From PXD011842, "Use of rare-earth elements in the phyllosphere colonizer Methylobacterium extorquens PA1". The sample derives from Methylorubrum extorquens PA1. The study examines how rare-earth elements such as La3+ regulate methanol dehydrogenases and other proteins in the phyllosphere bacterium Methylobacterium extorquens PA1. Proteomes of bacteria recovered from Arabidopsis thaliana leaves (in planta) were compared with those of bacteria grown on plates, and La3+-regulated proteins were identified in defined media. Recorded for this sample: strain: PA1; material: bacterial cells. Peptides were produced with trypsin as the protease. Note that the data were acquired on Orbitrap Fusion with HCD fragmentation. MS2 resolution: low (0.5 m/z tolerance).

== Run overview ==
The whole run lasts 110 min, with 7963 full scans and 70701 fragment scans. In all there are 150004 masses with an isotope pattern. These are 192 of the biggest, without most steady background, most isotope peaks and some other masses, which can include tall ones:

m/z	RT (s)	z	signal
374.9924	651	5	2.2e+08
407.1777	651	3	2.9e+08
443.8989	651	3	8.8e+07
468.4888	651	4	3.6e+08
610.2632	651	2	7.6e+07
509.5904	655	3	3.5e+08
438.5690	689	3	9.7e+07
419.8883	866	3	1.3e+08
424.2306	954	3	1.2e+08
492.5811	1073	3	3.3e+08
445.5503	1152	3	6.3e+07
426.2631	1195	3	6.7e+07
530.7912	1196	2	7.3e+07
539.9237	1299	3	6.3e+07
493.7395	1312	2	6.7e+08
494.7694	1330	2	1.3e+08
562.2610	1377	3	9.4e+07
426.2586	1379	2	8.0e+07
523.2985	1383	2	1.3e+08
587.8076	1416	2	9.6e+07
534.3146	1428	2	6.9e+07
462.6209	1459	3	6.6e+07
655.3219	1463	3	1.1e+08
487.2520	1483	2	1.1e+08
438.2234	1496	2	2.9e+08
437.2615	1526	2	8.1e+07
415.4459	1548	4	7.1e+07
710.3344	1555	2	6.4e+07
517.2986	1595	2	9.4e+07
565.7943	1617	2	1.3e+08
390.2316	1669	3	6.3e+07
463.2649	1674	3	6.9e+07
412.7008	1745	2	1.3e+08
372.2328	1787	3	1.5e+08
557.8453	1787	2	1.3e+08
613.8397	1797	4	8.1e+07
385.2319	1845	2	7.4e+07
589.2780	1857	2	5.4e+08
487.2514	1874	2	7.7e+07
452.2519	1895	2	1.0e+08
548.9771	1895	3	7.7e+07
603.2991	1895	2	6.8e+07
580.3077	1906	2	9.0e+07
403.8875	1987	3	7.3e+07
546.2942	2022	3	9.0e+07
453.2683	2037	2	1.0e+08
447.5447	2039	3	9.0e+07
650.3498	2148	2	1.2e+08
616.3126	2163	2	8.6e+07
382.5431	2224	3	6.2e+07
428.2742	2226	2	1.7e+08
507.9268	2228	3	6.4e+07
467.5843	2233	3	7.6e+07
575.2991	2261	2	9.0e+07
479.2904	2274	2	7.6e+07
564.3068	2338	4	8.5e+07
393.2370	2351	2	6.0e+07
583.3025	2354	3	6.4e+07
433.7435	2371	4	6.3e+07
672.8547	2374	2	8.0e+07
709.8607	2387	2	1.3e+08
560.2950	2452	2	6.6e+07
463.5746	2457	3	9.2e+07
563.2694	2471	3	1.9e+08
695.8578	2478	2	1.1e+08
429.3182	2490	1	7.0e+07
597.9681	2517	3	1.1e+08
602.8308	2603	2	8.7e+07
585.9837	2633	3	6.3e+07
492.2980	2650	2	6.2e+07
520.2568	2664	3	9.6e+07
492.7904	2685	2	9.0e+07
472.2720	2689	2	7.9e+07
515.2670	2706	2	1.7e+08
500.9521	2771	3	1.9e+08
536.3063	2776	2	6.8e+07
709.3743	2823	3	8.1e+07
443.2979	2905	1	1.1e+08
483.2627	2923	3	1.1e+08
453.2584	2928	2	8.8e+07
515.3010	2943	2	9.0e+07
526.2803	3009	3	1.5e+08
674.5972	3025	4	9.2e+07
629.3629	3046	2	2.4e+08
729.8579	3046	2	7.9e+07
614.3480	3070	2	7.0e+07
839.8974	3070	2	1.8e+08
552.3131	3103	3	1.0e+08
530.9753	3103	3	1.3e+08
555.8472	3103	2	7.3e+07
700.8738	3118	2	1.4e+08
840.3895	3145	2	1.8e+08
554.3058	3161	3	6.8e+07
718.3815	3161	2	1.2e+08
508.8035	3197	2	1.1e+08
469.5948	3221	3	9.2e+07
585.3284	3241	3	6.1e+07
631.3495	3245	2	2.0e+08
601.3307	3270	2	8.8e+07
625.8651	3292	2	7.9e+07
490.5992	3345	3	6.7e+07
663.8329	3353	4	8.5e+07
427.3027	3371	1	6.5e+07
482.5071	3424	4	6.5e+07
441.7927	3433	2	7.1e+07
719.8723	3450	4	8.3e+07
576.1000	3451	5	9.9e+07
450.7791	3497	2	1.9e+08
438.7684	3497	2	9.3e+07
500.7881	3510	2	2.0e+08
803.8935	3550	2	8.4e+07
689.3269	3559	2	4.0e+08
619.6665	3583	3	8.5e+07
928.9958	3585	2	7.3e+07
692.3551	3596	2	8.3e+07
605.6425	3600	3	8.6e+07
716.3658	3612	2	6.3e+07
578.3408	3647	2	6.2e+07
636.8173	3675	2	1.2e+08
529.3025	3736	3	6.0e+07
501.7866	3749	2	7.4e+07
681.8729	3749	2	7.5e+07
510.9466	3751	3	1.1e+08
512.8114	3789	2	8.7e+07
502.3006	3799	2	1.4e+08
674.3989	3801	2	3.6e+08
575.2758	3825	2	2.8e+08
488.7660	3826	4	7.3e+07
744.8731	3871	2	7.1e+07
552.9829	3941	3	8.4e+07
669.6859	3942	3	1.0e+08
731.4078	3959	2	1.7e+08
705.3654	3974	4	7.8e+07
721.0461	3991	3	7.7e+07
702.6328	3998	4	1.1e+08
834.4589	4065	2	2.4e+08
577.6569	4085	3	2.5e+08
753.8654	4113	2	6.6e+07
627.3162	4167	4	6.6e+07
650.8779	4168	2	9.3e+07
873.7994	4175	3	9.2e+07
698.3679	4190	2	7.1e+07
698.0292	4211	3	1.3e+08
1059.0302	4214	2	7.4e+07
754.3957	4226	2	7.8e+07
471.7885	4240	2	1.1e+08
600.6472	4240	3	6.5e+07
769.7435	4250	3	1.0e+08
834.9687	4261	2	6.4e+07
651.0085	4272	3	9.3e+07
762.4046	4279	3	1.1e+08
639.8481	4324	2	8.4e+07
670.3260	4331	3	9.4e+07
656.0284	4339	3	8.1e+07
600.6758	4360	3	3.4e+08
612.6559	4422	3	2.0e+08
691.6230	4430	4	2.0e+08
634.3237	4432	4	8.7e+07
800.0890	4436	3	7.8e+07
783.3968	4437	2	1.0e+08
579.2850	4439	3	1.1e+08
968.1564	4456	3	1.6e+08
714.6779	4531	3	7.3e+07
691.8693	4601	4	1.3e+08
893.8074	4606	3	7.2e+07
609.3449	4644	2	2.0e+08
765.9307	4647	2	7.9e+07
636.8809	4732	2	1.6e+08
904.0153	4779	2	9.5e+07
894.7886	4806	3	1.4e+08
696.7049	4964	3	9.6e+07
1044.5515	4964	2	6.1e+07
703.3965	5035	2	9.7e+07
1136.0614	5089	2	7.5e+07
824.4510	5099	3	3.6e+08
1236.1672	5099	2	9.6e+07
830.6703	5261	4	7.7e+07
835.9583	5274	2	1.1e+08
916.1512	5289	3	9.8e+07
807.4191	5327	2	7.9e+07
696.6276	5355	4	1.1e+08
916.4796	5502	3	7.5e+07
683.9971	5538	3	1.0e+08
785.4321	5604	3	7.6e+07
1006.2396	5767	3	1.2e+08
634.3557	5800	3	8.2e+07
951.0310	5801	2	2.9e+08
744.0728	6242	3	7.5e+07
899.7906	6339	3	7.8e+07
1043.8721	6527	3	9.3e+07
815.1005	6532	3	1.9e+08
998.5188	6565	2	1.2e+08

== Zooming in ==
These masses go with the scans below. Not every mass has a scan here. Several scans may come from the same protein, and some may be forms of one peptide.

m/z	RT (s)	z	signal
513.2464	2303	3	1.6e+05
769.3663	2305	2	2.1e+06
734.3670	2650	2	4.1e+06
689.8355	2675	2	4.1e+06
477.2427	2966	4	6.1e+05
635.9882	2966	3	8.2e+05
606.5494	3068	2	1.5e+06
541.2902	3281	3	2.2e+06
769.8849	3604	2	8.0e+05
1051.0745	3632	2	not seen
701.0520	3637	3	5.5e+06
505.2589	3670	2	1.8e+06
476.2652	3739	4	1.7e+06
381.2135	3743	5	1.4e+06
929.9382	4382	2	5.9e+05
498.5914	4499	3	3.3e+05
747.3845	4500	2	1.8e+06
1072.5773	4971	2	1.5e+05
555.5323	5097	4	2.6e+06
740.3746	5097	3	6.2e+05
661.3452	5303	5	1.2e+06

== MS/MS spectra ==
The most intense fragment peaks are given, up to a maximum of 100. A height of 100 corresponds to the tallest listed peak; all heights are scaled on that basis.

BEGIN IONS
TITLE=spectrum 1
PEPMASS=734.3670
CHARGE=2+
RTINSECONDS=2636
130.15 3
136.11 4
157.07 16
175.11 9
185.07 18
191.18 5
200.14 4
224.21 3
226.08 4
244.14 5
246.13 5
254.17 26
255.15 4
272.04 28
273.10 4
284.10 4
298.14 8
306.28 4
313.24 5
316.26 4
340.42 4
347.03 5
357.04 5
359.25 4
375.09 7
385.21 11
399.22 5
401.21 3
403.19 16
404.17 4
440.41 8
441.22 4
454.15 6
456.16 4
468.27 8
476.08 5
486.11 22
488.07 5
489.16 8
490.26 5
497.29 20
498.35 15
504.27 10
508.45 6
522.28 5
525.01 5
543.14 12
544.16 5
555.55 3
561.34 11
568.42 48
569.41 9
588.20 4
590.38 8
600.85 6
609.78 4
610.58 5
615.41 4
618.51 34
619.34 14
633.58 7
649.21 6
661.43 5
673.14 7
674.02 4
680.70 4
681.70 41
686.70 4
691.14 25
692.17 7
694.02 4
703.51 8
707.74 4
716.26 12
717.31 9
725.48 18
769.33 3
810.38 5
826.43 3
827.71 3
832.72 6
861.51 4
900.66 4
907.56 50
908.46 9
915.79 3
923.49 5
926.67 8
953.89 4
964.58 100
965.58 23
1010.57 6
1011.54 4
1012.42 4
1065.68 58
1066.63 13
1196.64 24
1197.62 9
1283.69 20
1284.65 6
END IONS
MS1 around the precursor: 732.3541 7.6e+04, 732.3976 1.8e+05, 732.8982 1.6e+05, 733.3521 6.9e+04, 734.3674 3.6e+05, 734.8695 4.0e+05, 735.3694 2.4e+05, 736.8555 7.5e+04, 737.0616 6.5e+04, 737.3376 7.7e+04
Best candidate: SPSMTGPEIAGPAPR [very strong]
Fragment annotation: 175.11: y_1+ | 440.41: y_4+ | 497.29: y_5+ | 568.42: y_6+ | 907.56: y_9+ | 964.58: y_10+ | 1065.68: y_11+ | 1283.69: y_13+ | 691.14: y_14++ | 185.07: b_2+ | 403.19: b_4+ | 504.27: b_5+ | 561.34: b_6+ | 385.21: b_4-H2O+ | 486.11: b_5-H2O+ | 543.14: b_6-H2O+ | 769.33: b_8-H2O+ | 1010.57: b_11-H2O+ | 244.14: a_3+ | 157.07: a_2+ or y_1-H2O+ | 254.17: b_3-H2O+ or y_2-H2O+ | 272.04: b_3+ or y_2+ | 1196.64: y_12+ or b_13+ | 725.48: precursor-H2O++ | 404.17: b_4+ isotope | 544.16: b_6-H2O+ isotope | 569.41: y_6+ isotope | 908.46: y_9+ isotope | 965.58: y_10+ isotope | 1011.54: b_11-H2O+ isotope | 1066.63: y_11+ isotope | 1284.65: y_13+ isotope

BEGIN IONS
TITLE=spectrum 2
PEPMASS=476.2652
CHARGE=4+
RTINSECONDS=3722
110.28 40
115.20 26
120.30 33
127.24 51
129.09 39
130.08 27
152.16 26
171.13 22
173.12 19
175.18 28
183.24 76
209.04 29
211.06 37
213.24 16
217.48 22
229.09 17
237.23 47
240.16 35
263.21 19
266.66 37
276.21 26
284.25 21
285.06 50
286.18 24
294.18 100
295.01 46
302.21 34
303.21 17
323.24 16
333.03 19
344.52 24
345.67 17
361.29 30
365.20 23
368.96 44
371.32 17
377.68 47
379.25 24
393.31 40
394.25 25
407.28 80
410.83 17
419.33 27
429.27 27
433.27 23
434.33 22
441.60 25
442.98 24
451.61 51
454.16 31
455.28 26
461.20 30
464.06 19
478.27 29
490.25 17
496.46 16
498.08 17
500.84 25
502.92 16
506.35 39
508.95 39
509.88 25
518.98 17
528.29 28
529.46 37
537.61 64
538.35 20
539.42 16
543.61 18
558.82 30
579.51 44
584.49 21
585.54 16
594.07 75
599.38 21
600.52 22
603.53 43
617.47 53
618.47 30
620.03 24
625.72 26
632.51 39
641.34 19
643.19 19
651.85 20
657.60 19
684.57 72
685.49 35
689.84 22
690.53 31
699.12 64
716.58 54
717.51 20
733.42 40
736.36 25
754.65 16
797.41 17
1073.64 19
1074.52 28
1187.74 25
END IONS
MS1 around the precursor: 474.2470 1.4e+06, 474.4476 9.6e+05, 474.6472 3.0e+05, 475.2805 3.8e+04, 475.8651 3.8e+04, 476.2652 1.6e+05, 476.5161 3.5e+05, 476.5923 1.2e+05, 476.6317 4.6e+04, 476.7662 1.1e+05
Best candidate: IGVHVPLIGDFHYIGHK [very strong]
Fragment annotation: 284.25: y_2+ | 454.16: y_4+ | 617.47: y_5+ | 754.65: y_6+ | 508.95: y_8++ | 1073.64: y_9+ | 537.61: y_9++ | 594.07: y_10++ | 699.12: y_12++ | 171.13: b_2+ | 407.28: b_4+ | 506.35: b_5+ | 603.53: b_6+ | 302.21: b_6++ | 716.58: b_7+ | 323.24: y_3-H2O+ | 599.38: y_5-H2O+ | 110.28: immonium H | 120.30: immonium F | 717.51: b_7+ isotope

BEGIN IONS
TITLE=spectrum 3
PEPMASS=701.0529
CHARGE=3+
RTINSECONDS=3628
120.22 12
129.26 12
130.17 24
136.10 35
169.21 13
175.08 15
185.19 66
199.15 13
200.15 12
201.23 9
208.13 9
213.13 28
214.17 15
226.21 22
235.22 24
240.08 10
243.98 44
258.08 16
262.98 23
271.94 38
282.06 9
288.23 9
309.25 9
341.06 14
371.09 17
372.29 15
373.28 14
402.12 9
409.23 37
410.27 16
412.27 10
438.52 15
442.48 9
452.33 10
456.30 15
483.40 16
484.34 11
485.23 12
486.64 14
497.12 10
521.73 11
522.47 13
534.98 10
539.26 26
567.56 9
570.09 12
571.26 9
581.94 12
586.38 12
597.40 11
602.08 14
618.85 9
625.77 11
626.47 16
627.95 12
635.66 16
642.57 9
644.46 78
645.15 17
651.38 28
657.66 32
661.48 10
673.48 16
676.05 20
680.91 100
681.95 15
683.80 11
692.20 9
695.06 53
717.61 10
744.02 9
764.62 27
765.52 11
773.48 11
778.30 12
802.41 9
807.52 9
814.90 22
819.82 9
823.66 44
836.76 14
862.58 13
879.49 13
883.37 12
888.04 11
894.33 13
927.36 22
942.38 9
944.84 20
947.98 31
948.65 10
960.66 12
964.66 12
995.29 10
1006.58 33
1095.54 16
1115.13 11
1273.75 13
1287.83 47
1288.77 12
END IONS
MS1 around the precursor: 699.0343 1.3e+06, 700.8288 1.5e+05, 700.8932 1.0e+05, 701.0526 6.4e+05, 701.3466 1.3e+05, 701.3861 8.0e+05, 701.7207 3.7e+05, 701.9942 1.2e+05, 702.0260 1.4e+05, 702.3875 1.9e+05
Best candidate: LVNETGVTPALNQIELHPR [very strong]
Fragment annotation: 175.08: y_1+ | 271.94: y_2+ | 409.23: y_3+ | 522.47: y_4+ | 651.38: y_5+ | 1006.58: y_8+ | 1287.83: y_11+ | 644.46: y_11++ | 695.06: y_12++ | 823.66: y_15++ | 888.04: y_16++ | 213.13: b_2+ | 1095.54: b_11+ | 309.25: b_3-H2O+ | 185.19: a_2+ | 456.30: b_4+ or b_9++ | 539.26: b_5-H2O+ or b_11-H2O++ | 1288.77: y_11+ isotope

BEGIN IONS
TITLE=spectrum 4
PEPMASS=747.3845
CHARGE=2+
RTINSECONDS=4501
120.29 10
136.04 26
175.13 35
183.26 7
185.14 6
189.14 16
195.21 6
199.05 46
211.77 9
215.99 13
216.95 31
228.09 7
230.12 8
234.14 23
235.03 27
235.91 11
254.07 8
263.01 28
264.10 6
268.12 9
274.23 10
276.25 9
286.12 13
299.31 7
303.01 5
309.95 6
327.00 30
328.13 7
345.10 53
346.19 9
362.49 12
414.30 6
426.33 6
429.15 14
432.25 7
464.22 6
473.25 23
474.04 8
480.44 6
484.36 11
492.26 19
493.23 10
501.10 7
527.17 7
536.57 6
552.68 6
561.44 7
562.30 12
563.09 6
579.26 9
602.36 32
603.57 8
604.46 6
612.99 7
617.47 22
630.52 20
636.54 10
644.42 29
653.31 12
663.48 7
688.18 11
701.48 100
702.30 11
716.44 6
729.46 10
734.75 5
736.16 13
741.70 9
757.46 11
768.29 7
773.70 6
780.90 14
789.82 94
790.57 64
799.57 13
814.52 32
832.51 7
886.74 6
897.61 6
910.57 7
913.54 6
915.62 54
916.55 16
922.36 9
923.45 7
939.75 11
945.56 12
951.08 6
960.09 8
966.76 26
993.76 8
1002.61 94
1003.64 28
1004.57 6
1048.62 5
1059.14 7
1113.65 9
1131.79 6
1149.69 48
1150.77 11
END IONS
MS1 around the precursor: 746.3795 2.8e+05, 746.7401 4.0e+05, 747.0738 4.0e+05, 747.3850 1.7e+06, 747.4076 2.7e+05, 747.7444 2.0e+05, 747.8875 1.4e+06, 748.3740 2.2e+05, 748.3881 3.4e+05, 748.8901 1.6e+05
Best candidate: DTQFSTIVEQAVR [very strong]
Fragment annotation: 175.13: y_1+ | 274.23: y_2+ | 473.25: y_4+ | 602.36: y_5+ | 701.48: y_6+ | 814.52: y_7+ | 915.62: y_8+ | 1002.61: y_9+ | 1149.69: y_10+ | 216.95: b_2+ | 345.10: b_3+ | 492.26: b_4+ | 579.26: b_5+ | 897.61: y_8-H2O+ | 199.05: b_2-H2O+ | 562.30: b_5-NH3+ | 189.14: a_2+ | 464.22: a_4+ | 702.30: y_6+ isotope | 916.55: y_8+ isotope | 1003.64: y_9+ isotope | 1150.77: y_10+ isotope

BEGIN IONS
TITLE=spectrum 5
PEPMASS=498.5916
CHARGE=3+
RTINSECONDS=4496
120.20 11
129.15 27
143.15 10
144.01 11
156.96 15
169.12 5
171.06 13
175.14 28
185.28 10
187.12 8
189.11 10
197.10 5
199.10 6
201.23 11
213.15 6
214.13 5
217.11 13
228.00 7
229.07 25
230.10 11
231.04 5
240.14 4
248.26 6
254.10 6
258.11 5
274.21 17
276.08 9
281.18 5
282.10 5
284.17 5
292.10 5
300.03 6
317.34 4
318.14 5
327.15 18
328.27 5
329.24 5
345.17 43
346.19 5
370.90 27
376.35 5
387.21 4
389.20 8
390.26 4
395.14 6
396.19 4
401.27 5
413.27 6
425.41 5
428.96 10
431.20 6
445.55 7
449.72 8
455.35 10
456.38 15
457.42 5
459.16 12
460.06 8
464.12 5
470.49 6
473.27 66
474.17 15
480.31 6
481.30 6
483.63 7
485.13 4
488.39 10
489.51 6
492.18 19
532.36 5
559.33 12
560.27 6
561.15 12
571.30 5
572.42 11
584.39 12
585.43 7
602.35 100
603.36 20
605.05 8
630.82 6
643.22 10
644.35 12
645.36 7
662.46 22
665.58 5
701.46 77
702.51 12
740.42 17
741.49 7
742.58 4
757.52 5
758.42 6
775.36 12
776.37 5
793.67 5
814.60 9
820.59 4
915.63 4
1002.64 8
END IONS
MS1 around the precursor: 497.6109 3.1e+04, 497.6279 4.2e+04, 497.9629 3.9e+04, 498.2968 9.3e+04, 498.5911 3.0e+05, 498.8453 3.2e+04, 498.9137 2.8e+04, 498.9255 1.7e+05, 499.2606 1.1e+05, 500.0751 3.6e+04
The same neutral mass as scan 4, at another charge and at about the same time. The peaks in common include scan 4's y_1+, y_2+, y_4+, y_5+, y_6+, y_7+, y_8+ and y_9+.
Best candidate: DTQFSTIVEQAVR [very strong]
Fragment annotation: 175.14: y_1+ | 274.21: y_2+ | 473.27: y_4+ | 602.35: y_5+ | 701.46: y_6+ | 814.60: y_7+ | 915.63: y_8+ | 1002.64: y_9+ | 217.11: b_2+ | 492.18: b_4+ | 455.35: y_4-H2O+ | 199.10: b_2-H2O+ | 775.36: b_7-H2O+ | 189.11: a_2+ | 327.15: b_3-H2O+ or y_3-H2O+ | 345.17: b_3+ or y_3+ | 120.20: immonium F | 603.36: y_5+ isotope | 702.51: y_6+ isotope

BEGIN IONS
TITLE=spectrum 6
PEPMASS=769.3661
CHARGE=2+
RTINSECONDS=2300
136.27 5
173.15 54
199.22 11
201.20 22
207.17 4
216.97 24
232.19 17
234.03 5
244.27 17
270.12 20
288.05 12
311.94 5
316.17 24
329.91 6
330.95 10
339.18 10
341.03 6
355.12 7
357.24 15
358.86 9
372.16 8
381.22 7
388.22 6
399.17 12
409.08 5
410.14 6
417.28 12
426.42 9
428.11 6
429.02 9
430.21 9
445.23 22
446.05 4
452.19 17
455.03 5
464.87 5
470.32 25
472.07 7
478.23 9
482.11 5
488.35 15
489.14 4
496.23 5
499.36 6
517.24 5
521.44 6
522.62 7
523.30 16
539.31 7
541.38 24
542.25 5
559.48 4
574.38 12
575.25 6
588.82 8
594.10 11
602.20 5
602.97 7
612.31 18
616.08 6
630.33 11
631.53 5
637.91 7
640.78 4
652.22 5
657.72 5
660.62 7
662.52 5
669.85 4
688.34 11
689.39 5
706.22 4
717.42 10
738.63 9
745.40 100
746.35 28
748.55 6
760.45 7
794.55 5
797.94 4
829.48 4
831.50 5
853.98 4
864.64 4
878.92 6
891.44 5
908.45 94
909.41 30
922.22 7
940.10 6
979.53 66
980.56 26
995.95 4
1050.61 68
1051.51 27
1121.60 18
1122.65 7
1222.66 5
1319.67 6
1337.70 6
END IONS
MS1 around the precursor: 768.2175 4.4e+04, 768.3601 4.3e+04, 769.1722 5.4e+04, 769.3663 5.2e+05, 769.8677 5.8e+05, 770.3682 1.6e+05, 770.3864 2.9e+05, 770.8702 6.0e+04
Best candidate: SIDTAAAYGNEGGVGR [very strong]
Fragment annotation: 232.19: y_2+ | 388.22: y_4+ | 445.23: y_5+ | 574.38: y_6+ | 688.34: y_7+ | 745.40: y_8+ | 908.45: y_9+ | 979.53: y_10+ | 1050.61: y_11+ | 1121.60: y_12+ | 1222.66: y_13+ | 1337.70: y_14+ | 201.20: b_2+ | 316.17: b_3+ | 417.28: b_4+ | 488.35: b_5+ | 630.33: b_7+ | 891.44: y_9-NH3+ | 1319.67: y_14-H2O+ | 399.17: b_4-H2O+ | 470.32: b_5-H2O+ | 541.38: b_6-H2O+ | 612.31: b_7-H2O+ | 173.15: a_2+ | 760.45: precursor-H2O++ | 136.27: immonium Y | 446.05: y_5+ isotope | 575.25: y_6+ isotope | 631.53: b_7+ isotope | 689.39: y_7+ isotope | 746.35: y_8+ isotope | 909.41: y_9+ isotope | 980.56: y_10+ isotope | 1051.51: y_11+ isotope

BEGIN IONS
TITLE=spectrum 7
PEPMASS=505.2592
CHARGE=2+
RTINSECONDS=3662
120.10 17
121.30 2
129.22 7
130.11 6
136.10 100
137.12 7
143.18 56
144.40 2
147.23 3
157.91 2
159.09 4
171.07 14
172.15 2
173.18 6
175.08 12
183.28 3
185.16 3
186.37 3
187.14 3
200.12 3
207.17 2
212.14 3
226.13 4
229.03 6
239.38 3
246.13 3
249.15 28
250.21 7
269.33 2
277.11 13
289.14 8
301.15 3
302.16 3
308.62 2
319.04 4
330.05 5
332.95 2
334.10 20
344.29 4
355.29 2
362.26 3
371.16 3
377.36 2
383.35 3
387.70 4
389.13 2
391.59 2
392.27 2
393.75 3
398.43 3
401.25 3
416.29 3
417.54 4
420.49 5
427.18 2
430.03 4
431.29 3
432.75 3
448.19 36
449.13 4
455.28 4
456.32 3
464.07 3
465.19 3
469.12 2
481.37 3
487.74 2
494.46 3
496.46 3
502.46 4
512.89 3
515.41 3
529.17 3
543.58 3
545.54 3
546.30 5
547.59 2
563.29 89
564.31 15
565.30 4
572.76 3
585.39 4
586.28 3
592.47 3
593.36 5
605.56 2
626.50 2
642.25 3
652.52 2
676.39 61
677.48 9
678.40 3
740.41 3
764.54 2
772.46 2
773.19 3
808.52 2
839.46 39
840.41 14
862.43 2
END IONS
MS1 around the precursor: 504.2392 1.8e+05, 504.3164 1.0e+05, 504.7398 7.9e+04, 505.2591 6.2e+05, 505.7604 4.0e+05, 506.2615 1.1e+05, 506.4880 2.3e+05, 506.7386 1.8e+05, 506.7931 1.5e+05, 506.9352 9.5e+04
Best candidate: GLYLDSWR [very strong]
Fragment annotation: 175.08: y_1+ | 448.19: y_3+ | 563.29: y_4+ | 676.39: y_5+ | 839.46: y_6+ | 171.07: b_2+ | 334.10: b_3+ | 143.18: a_2+ | 136.10: immonium Y | 159.09: immonium W | 449.13: y_3+ isotope | 564.31: y_4+ isotope | 677.48: y_5+ isotope | 840.41: y_6+ isotope

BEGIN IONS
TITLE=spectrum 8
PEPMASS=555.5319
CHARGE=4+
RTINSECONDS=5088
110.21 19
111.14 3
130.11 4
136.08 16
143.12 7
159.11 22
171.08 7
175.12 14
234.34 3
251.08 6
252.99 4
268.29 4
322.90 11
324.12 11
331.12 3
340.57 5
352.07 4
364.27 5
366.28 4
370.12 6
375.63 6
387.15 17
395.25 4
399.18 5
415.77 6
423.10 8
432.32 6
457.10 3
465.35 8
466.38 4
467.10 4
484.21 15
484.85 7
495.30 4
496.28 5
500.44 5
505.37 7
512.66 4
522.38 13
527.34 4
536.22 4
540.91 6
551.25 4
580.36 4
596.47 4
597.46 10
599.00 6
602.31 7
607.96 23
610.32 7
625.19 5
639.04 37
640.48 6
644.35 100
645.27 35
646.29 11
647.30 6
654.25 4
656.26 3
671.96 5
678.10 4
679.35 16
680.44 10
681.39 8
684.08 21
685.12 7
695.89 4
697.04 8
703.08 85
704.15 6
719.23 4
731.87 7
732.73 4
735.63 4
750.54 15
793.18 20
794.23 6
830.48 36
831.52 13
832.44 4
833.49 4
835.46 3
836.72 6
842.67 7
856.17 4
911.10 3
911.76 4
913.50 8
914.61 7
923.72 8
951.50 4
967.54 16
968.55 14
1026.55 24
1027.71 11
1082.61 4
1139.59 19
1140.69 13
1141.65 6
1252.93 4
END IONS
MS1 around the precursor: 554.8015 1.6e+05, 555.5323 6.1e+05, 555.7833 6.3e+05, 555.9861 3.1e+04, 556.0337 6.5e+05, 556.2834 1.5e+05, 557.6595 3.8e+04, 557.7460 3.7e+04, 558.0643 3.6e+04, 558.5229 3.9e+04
Best candidate: LGLDHVDLYLIHWPC(cam)PDR [very strong]
Fragment annotation: 175.12: y_1+ | 387.15: y_3+ | 644.35: y_5+ | 322.90: y_5++ | 830.48: y_6+ | 967.54: y_7+ | 484.21: y_7++ | 597.46: y_9++ | 735.63: y_11++ | 793.18: y_12++ | 842.67: y_13++ | 911.10: y_14++ | 607.96: y_14+++ | 684.08: y_16+++ | 703.08: y_17+++ | 171.08: b_2+ | 399.18: b_4+ | 536.22: b_5+ | 750.54: b_7+ | 1026.55: b_9+ | 1139.59: b_10+ | 143.12: a_2+ | 110.21: immonium H | 136.08: immonium Y | 159.11: immonium W | 645.27: y_5+ isotope | 831.52: y_6+ isotope | 1027.71: b_9+ isotope | 1140.69: b_10+ isotope

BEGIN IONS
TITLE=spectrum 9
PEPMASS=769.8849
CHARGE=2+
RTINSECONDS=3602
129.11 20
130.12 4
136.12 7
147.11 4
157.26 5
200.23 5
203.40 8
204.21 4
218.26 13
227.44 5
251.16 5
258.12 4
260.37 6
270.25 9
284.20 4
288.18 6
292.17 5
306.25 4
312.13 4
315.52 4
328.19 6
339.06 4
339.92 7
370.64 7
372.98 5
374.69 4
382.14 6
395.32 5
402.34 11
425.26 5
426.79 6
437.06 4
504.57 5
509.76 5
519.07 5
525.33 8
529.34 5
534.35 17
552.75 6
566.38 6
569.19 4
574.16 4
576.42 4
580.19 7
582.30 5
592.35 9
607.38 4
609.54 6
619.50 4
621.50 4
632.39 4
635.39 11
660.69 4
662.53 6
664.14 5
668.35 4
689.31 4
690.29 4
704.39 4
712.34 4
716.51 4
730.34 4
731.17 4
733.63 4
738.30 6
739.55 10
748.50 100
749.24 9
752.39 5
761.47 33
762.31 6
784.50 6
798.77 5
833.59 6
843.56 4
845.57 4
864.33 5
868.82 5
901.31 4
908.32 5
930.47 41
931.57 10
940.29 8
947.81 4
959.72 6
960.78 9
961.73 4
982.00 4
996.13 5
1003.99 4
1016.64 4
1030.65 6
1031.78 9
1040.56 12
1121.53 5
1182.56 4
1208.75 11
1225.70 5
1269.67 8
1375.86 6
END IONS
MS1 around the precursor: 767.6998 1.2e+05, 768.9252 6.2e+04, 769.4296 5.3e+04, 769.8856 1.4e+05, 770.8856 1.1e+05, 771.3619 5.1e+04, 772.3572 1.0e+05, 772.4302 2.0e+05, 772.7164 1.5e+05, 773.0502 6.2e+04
Best candidate: (carb)-LLSDHPAC(cam)AEALAK [strong]
Fragment annotation: 147.11: y_1+ | 218.26: y_2+ | 402.34: y_4+ | 930.47: y_9+ | 534.35: y_10++ | 1182.56: y_11+ | 1269.67: y_12+ | 635.39: y_12++ | 157.26: b_1+ | 270.25: b_2+ | 1208.75: b_11+ | 200.23: y_2-H2O+ | 525.33: y_10-H2O++ | 129.11: a_1+ or y_1-H2O+ | 931.57: y_9+ isotope

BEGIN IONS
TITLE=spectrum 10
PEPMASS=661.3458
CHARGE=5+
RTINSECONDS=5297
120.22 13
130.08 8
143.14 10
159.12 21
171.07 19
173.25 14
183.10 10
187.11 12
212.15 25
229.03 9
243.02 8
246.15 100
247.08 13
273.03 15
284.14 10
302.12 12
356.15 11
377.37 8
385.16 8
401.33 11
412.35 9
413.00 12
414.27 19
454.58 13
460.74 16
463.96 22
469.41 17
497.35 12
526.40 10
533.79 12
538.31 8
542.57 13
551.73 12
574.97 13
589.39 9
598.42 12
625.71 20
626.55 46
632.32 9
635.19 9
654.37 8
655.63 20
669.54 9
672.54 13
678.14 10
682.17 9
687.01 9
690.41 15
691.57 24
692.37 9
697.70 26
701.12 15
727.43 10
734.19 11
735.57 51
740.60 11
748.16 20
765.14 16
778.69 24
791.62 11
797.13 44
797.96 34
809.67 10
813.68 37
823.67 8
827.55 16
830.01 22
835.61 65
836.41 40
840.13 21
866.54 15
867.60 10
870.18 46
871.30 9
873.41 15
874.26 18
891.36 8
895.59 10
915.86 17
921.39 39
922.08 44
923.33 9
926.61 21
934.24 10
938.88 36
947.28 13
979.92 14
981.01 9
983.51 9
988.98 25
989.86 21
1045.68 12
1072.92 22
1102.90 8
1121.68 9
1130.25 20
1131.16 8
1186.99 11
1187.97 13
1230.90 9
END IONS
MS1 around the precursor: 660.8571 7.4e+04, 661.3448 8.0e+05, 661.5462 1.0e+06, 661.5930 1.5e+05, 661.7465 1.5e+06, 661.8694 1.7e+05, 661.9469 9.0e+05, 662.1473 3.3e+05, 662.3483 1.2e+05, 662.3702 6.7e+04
Best candidate: IGANWGSLDGELLTHLMDENAKLPRPIDAR [very strong]
Fragment annotation: 246.15: y_2+ | 727.43: y_6+ | 813.68: y_14++ | 870.18: y_15++ | 938.88: y_16++ | 988.98: y_17++ | 1045.68: y_18++ | 735.57: y_19+++ | 797.13: y_21+++ | 835.61: y_22+++ | 921.39: y_25+++ | 171.07: b_2+ | 356.15: b_4+ | 143.14: a_2+ | 159.12: immonium W

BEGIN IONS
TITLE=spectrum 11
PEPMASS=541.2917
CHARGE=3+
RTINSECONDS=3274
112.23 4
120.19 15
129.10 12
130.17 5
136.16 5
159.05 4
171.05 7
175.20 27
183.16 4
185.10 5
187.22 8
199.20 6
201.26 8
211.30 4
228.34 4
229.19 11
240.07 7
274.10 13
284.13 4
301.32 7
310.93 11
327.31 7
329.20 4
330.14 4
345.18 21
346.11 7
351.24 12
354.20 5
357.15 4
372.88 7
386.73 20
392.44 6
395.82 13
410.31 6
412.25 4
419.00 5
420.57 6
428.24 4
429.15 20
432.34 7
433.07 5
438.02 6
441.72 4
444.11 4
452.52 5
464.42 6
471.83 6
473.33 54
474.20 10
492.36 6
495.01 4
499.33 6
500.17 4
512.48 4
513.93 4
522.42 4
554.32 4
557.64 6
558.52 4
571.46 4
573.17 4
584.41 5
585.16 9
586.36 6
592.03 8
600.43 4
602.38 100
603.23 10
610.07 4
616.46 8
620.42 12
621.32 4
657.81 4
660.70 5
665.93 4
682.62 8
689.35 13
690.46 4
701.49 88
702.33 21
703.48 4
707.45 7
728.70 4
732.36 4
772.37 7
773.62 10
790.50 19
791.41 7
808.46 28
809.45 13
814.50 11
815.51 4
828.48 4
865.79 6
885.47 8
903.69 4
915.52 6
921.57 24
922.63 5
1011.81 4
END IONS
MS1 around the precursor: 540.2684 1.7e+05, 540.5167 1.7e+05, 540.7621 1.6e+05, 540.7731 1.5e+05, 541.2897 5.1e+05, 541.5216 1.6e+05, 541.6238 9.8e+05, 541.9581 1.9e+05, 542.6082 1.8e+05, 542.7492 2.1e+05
Against scan 4, the neutral mass is about 128.10 Da heavier. Shared peaks include that scan's y_1+, y_5+, y_6+, y_7+ and y_8+. Moved by the same mass: scan 4's b_4+ to 620.42 (b_5+ here), b_5+ to 707.45 (b_6+ here).
Best candidate: KDTQFSTIVEQAVR [very strong]
Fragment annotation: 175.20: y_1+ | 602.38: y_5+ | 701.49: y_6+ | 351.24: y_6++ | 814.50: y_7+ | 915.52: y_8+ | 620.42: b_5+ | 310.93: b_5++ | 707.45: b_6+ | 808.46: b_7+ | 921.57: b_8+ | 584.41: y_5-H2O+ | 689.35: b_6-H2O+ | 395.82: b_7-H2O++ | 345.18: b_3+ or y_3+ | 473.33: y_4+ or b_4+ | 120.19: immonium F | 603.23: y_5+ isotope | 621.32: b_5+ isotope | 690.46: b_6-H2O+ isotope | 702.33: y_6+ isotope | 809.45: b_7+ isotope | 815.51: y_7+ isotope | 922.63: b_8+ isotope

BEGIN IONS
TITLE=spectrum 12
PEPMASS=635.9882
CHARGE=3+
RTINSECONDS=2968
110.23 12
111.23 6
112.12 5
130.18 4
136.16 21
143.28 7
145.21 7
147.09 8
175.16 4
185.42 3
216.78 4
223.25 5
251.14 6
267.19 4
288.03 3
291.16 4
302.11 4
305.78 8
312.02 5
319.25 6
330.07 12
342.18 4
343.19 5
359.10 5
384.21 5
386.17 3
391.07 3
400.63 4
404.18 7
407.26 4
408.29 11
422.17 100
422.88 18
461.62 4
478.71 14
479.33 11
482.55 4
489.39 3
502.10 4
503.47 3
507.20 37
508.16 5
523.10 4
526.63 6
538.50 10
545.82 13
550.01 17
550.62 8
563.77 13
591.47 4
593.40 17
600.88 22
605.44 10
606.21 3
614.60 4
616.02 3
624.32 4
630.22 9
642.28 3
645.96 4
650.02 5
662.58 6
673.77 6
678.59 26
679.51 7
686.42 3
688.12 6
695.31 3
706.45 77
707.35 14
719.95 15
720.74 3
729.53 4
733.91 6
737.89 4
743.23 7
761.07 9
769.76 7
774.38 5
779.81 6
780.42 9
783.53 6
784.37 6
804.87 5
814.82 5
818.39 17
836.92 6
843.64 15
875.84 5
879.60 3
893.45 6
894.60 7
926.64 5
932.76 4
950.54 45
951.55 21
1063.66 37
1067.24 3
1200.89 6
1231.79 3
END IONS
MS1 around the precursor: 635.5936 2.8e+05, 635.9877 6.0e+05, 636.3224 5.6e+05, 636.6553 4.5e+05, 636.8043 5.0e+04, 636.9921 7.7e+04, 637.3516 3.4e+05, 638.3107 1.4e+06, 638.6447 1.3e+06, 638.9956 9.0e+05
Best candidate: RSDYAIHLGLTEAGMGSK [very strong]
Fragment annotation: 291.16: y_3+ | 422.17: y_4+ | 479.33: y_5+ | 780.42: y_8+ | 893.45: y_9+ | 950.54: y_10+ | 1063.66: y_11+ | 600.88: y_12++ | 593.40: b_5+ | 706.45: b_6+ | 843.64: b_7+ | 478.71: b_8++ | 507.20: b_9++ | 563.77: b_10++ | 130.18: y_1-NH3+ | 342.18: b_3-NH3+ | 605.44: b_11-H2O++ | 630.22: precursor-H2O+++ | 110.23: immonium H | 136.16: immonium Y | 707.35: b_6+ isotope | 951.55: y_10+ isotope

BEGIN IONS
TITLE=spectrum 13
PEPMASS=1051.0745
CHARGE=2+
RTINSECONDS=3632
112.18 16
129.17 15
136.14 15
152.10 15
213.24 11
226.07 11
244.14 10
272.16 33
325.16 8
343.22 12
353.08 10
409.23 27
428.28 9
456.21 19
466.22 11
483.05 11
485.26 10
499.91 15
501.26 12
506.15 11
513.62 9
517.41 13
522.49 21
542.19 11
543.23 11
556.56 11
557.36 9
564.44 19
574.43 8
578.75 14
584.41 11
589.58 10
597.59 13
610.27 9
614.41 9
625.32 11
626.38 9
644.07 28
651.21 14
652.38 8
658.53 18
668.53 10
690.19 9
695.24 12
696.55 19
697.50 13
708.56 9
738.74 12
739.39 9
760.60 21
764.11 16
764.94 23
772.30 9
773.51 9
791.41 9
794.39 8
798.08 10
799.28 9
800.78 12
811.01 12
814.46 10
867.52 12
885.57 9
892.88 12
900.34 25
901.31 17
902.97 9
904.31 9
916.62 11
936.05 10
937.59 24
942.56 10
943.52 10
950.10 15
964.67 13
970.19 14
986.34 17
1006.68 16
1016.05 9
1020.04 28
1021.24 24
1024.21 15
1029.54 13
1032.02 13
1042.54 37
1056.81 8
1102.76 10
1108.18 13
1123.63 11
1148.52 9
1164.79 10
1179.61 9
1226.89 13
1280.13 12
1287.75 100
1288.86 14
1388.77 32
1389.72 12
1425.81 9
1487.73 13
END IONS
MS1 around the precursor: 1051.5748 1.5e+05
The same neutral mass as scan 3, at another charge and at about the same time. Shared peaks include that scan's b_2+, y_2+, y_3+, y_8+ and y_11+.
Best candidate: LVNETGVTPALNQIELHPR [very strong]
Fragment annotation: 272.16: y_2+ | 409.23: y_3+ | 1006.68: y_8+ | 1287.75: y_11+ | 1388.77: y_12+ | 1487.73: y_13+ | 213.24: b_2+ | 456.21: b_4+ | 614.41: b_6+ | 814.46: b_8+ | 428.28: a_4+ | 1042.54: precursor-H2O++ | 1288.86: y_11+ isotope | 1389.72: y_12+ isotope

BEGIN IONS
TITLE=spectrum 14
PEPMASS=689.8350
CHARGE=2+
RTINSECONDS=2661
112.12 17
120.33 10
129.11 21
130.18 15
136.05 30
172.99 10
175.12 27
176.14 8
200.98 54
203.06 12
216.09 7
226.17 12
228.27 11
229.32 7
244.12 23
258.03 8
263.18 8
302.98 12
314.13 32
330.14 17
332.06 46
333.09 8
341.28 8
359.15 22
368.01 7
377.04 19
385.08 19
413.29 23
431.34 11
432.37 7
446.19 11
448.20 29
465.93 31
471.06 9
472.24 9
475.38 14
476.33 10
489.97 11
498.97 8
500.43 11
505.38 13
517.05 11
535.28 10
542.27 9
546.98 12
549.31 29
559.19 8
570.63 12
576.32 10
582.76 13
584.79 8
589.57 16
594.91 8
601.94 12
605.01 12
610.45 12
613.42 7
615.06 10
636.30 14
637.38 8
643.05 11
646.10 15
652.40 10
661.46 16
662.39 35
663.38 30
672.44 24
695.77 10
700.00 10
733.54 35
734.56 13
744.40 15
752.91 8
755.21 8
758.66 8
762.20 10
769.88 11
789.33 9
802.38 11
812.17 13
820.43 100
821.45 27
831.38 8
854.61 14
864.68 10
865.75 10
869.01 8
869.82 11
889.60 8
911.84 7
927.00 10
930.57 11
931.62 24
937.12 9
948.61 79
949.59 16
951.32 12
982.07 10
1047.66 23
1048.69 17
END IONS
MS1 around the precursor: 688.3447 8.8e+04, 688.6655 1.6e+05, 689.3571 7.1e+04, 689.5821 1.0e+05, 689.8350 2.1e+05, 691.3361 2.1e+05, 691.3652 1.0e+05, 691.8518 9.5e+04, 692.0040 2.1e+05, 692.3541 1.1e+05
Best candidate: EAMVQSALTSADR [very strong]
Fragment annotation: 175.12: y_1+ | 448.20: y_4+ | 549.31: y_5+ | 662.39: y_6+ | 733.54: y_7+ | 820.43: y_8+ | 948.61: y_9+ | 1047.66: y_10+ | 200.98: b_2+ | 431.34: b_4+ | 559.19: b_5+ | 465.93: y_9-H2O++ | 314.13: b_3-H2O+ | 413.29: b_4-H2O+ | 542.27: b_5-NH3+ | 172.99: a_2+ | 332.06: b_3+ or y_6++ | 734.56: y_7+ isotope | 821.45: y_8+ isotope | 949.59: y_9+ isotope | 1048.69: y_10+ isotope

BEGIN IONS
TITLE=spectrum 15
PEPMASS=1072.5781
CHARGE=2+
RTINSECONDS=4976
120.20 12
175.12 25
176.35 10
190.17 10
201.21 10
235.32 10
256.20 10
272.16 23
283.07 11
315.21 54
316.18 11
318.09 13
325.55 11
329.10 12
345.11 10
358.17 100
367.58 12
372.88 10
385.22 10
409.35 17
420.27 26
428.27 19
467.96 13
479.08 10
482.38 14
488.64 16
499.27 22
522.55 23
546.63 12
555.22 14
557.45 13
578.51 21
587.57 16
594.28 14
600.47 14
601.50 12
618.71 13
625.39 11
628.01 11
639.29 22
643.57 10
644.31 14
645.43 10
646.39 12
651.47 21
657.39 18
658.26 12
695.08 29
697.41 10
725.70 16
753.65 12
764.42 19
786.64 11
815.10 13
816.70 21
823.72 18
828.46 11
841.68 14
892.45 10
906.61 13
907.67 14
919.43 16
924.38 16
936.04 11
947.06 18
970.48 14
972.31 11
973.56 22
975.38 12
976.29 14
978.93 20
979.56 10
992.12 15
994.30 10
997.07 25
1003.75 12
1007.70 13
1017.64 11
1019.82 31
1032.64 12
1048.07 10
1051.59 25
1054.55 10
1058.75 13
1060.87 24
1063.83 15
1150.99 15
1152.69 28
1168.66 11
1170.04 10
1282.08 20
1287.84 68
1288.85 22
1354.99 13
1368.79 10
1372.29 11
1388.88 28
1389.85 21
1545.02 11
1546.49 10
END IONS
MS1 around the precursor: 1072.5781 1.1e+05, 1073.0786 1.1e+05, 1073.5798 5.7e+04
Compared with scan 3, the neutral mass is about 43.00 Da heavier. Recurring here: that scan's y_1+, y_2+, y_3+, y_4+, y_5+, y_11+, y_12++ and y_15++. Shifted by that mass: that scan's b_2+ to 256.20.
Best candidate: (carb)-LVNETGVTPALNQIELHPR [strong]
Fragment annotation: 175.12: y_1+ | 272.16: y_2+ | 409.35: y_3+ | 522.55: y_4+ | 651.47: y_5+ | 764.42: y_6+ | 892.45: y_7+ | 1287.84: y_11+ | 1388.88: y_12+ | 695.08: y_12++ | 1545.02: y_14+ | 823.72: y_15++ | 256.20: b_2+ | 499.27: b_4+ | 600.47: b_5+ | 657.39: b_6+ | 482.38: b_4-NH3+ | 639.29: b_6-H2O+ | 1063.83: precursor-H2O++ | 1288.85: y_11+ isotope | 1389.85: y_12+ isotope

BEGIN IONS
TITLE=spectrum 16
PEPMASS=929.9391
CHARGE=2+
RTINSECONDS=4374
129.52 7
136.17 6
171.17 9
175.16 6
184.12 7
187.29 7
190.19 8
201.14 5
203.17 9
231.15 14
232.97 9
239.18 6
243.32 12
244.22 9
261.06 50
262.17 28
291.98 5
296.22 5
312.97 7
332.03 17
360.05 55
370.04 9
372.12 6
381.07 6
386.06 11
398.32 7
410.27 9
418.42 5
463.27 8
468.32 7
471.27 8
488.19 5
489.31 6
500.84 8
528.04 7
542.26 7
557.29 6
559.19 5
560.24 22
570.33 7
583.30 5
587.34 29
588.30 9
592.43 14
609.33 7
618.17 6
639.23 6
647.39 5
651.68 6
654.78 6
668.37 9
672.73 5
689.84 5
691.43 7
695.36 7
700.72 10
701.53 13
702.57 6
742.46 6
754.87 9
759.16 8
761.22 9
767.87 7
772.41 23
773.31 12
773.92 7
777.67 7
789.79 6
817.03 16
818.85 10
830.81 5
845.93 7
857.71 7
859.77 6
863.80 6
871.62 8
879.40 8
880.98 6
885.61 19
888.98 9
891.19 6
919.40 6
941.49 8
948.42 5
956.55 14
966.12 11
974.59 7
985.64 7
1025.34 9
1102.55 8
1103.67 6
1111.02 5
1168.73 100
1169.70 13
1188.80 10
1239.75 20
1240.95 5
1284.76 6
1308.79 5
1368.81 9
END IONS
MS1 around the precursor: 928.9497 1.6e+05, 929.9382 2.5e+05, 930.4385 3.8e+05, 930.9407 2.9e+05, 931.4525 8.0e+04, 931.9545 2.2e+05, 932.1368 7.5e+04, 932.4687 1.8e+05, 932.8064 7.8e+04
Best candidate: MEVMEAPDALANPIDSR [very strong]
Fragment annotation: 175.16: y_1+ | 587.34: y_5+ | 701.53: y_6+ | 772.41: y_7+ | 885.61: y_8+ | 956.55: y_9+ | 1168.73: y_11+ | 1239.75: y_12+ | 1368.81: y_13+ | 261.06: b_2+ | 360.05: b_3+ | 691.43: b_6+ | 974.59: b_9+ | 570.33: y_5-NH3+ | 232.97: a_2+ | 332.03: a_3+ | 463.27: a_4+ | 588.30: y_5+ isotope | 702.57: y_6+ isotope | 773.31: y_7+ isotope | 1169.70: y_11+ isotope | 1240.95: y_12+ isotope

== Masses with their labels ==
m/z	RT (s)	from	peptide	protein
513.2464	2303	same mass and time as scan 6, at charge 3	SIDTAAAYGNEGGVGR	Oxidoreductase (A0A1S1P982)
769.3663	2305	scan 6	SIDTAAAYGNEGGVGR	Oxidoreductase (A0A1S1P982)
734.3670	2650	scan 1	SPSMTGPEIAGPAPR	ispG
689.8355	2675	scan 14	EAMVQSALTSADR	ispG
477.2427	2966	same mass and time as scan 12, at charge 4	RSDYAIHLGLTEAGMGSK	ispG
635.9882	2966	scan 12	RSDYAIHLGLTEAGMGSK	ispG
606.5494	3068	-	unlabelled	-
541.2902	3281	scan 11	KDTQFSTIVEQAVR	ispG
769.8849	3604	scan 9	(carb)-LLSDHPAC(cam)AEALAK	ispG
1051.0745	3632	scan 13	LVNETGVTPALNQIELHPR	Oxidoreductase (A0A1S1P982)
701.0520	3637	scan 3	LVNETGVTPALNQIELHPR	Oxidoreductase (A0A1S1P982)
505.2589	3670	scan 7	GLYLDSWR	Oxidoreductase (A0A1S1P982)
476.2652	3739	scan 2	IGVHVPLIGDFHYIGHK	ispG
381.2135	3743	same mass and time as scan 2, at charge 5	IGVHVPLIGDFHYIGHK	ispG
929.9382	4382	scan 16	MEVMEAPDALANPIDSR	ispG
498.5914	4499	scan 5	DTQFSTIVEQAVR	ispG
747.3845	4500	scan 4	DTQFSTIVEQAVR	ispG
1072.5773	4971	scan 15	(carb)-LVNETGVTPALNQIELHPR	Oxidoreductase (A0A1S1P982)
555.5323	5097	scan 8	LGLDHVDLYLIHWPC(cam)PDR	Oxidoreductase (A0A1S1P982)
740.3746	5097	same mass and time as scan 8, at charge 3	LGLDHVDLYLIHWPC(cam)PDR	Oxidoreductase (A0A1S1P982)
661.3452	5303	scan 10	IGANWGSLDGELLTHLMDENAKLPRPIDAR	ispG

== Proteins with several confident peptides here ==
- Scans 1, 2, 4, 5, 9, 10, 11, 12, 14 and 16: 9 peptides of 4-hydroxy-3-methylbut-2-en-1-yl diphosphate synthase (flavodoxin) (ispG, A0A2N9AUL0, Methylorubrum extorquens). These scans cover residues 1-32, 109-139, 153-166, 173-202, 207-219 and 252-269 of its 442 residues.
- Scans 3, 6, 7, 8, 13 and 15: 4 peptides of Oxidoreductase (BK022_00745, A0A1S1P982, Methylorubrum extorquens). These scans cover residues 47-62, 101-126 and 153-171 of its 278 residues.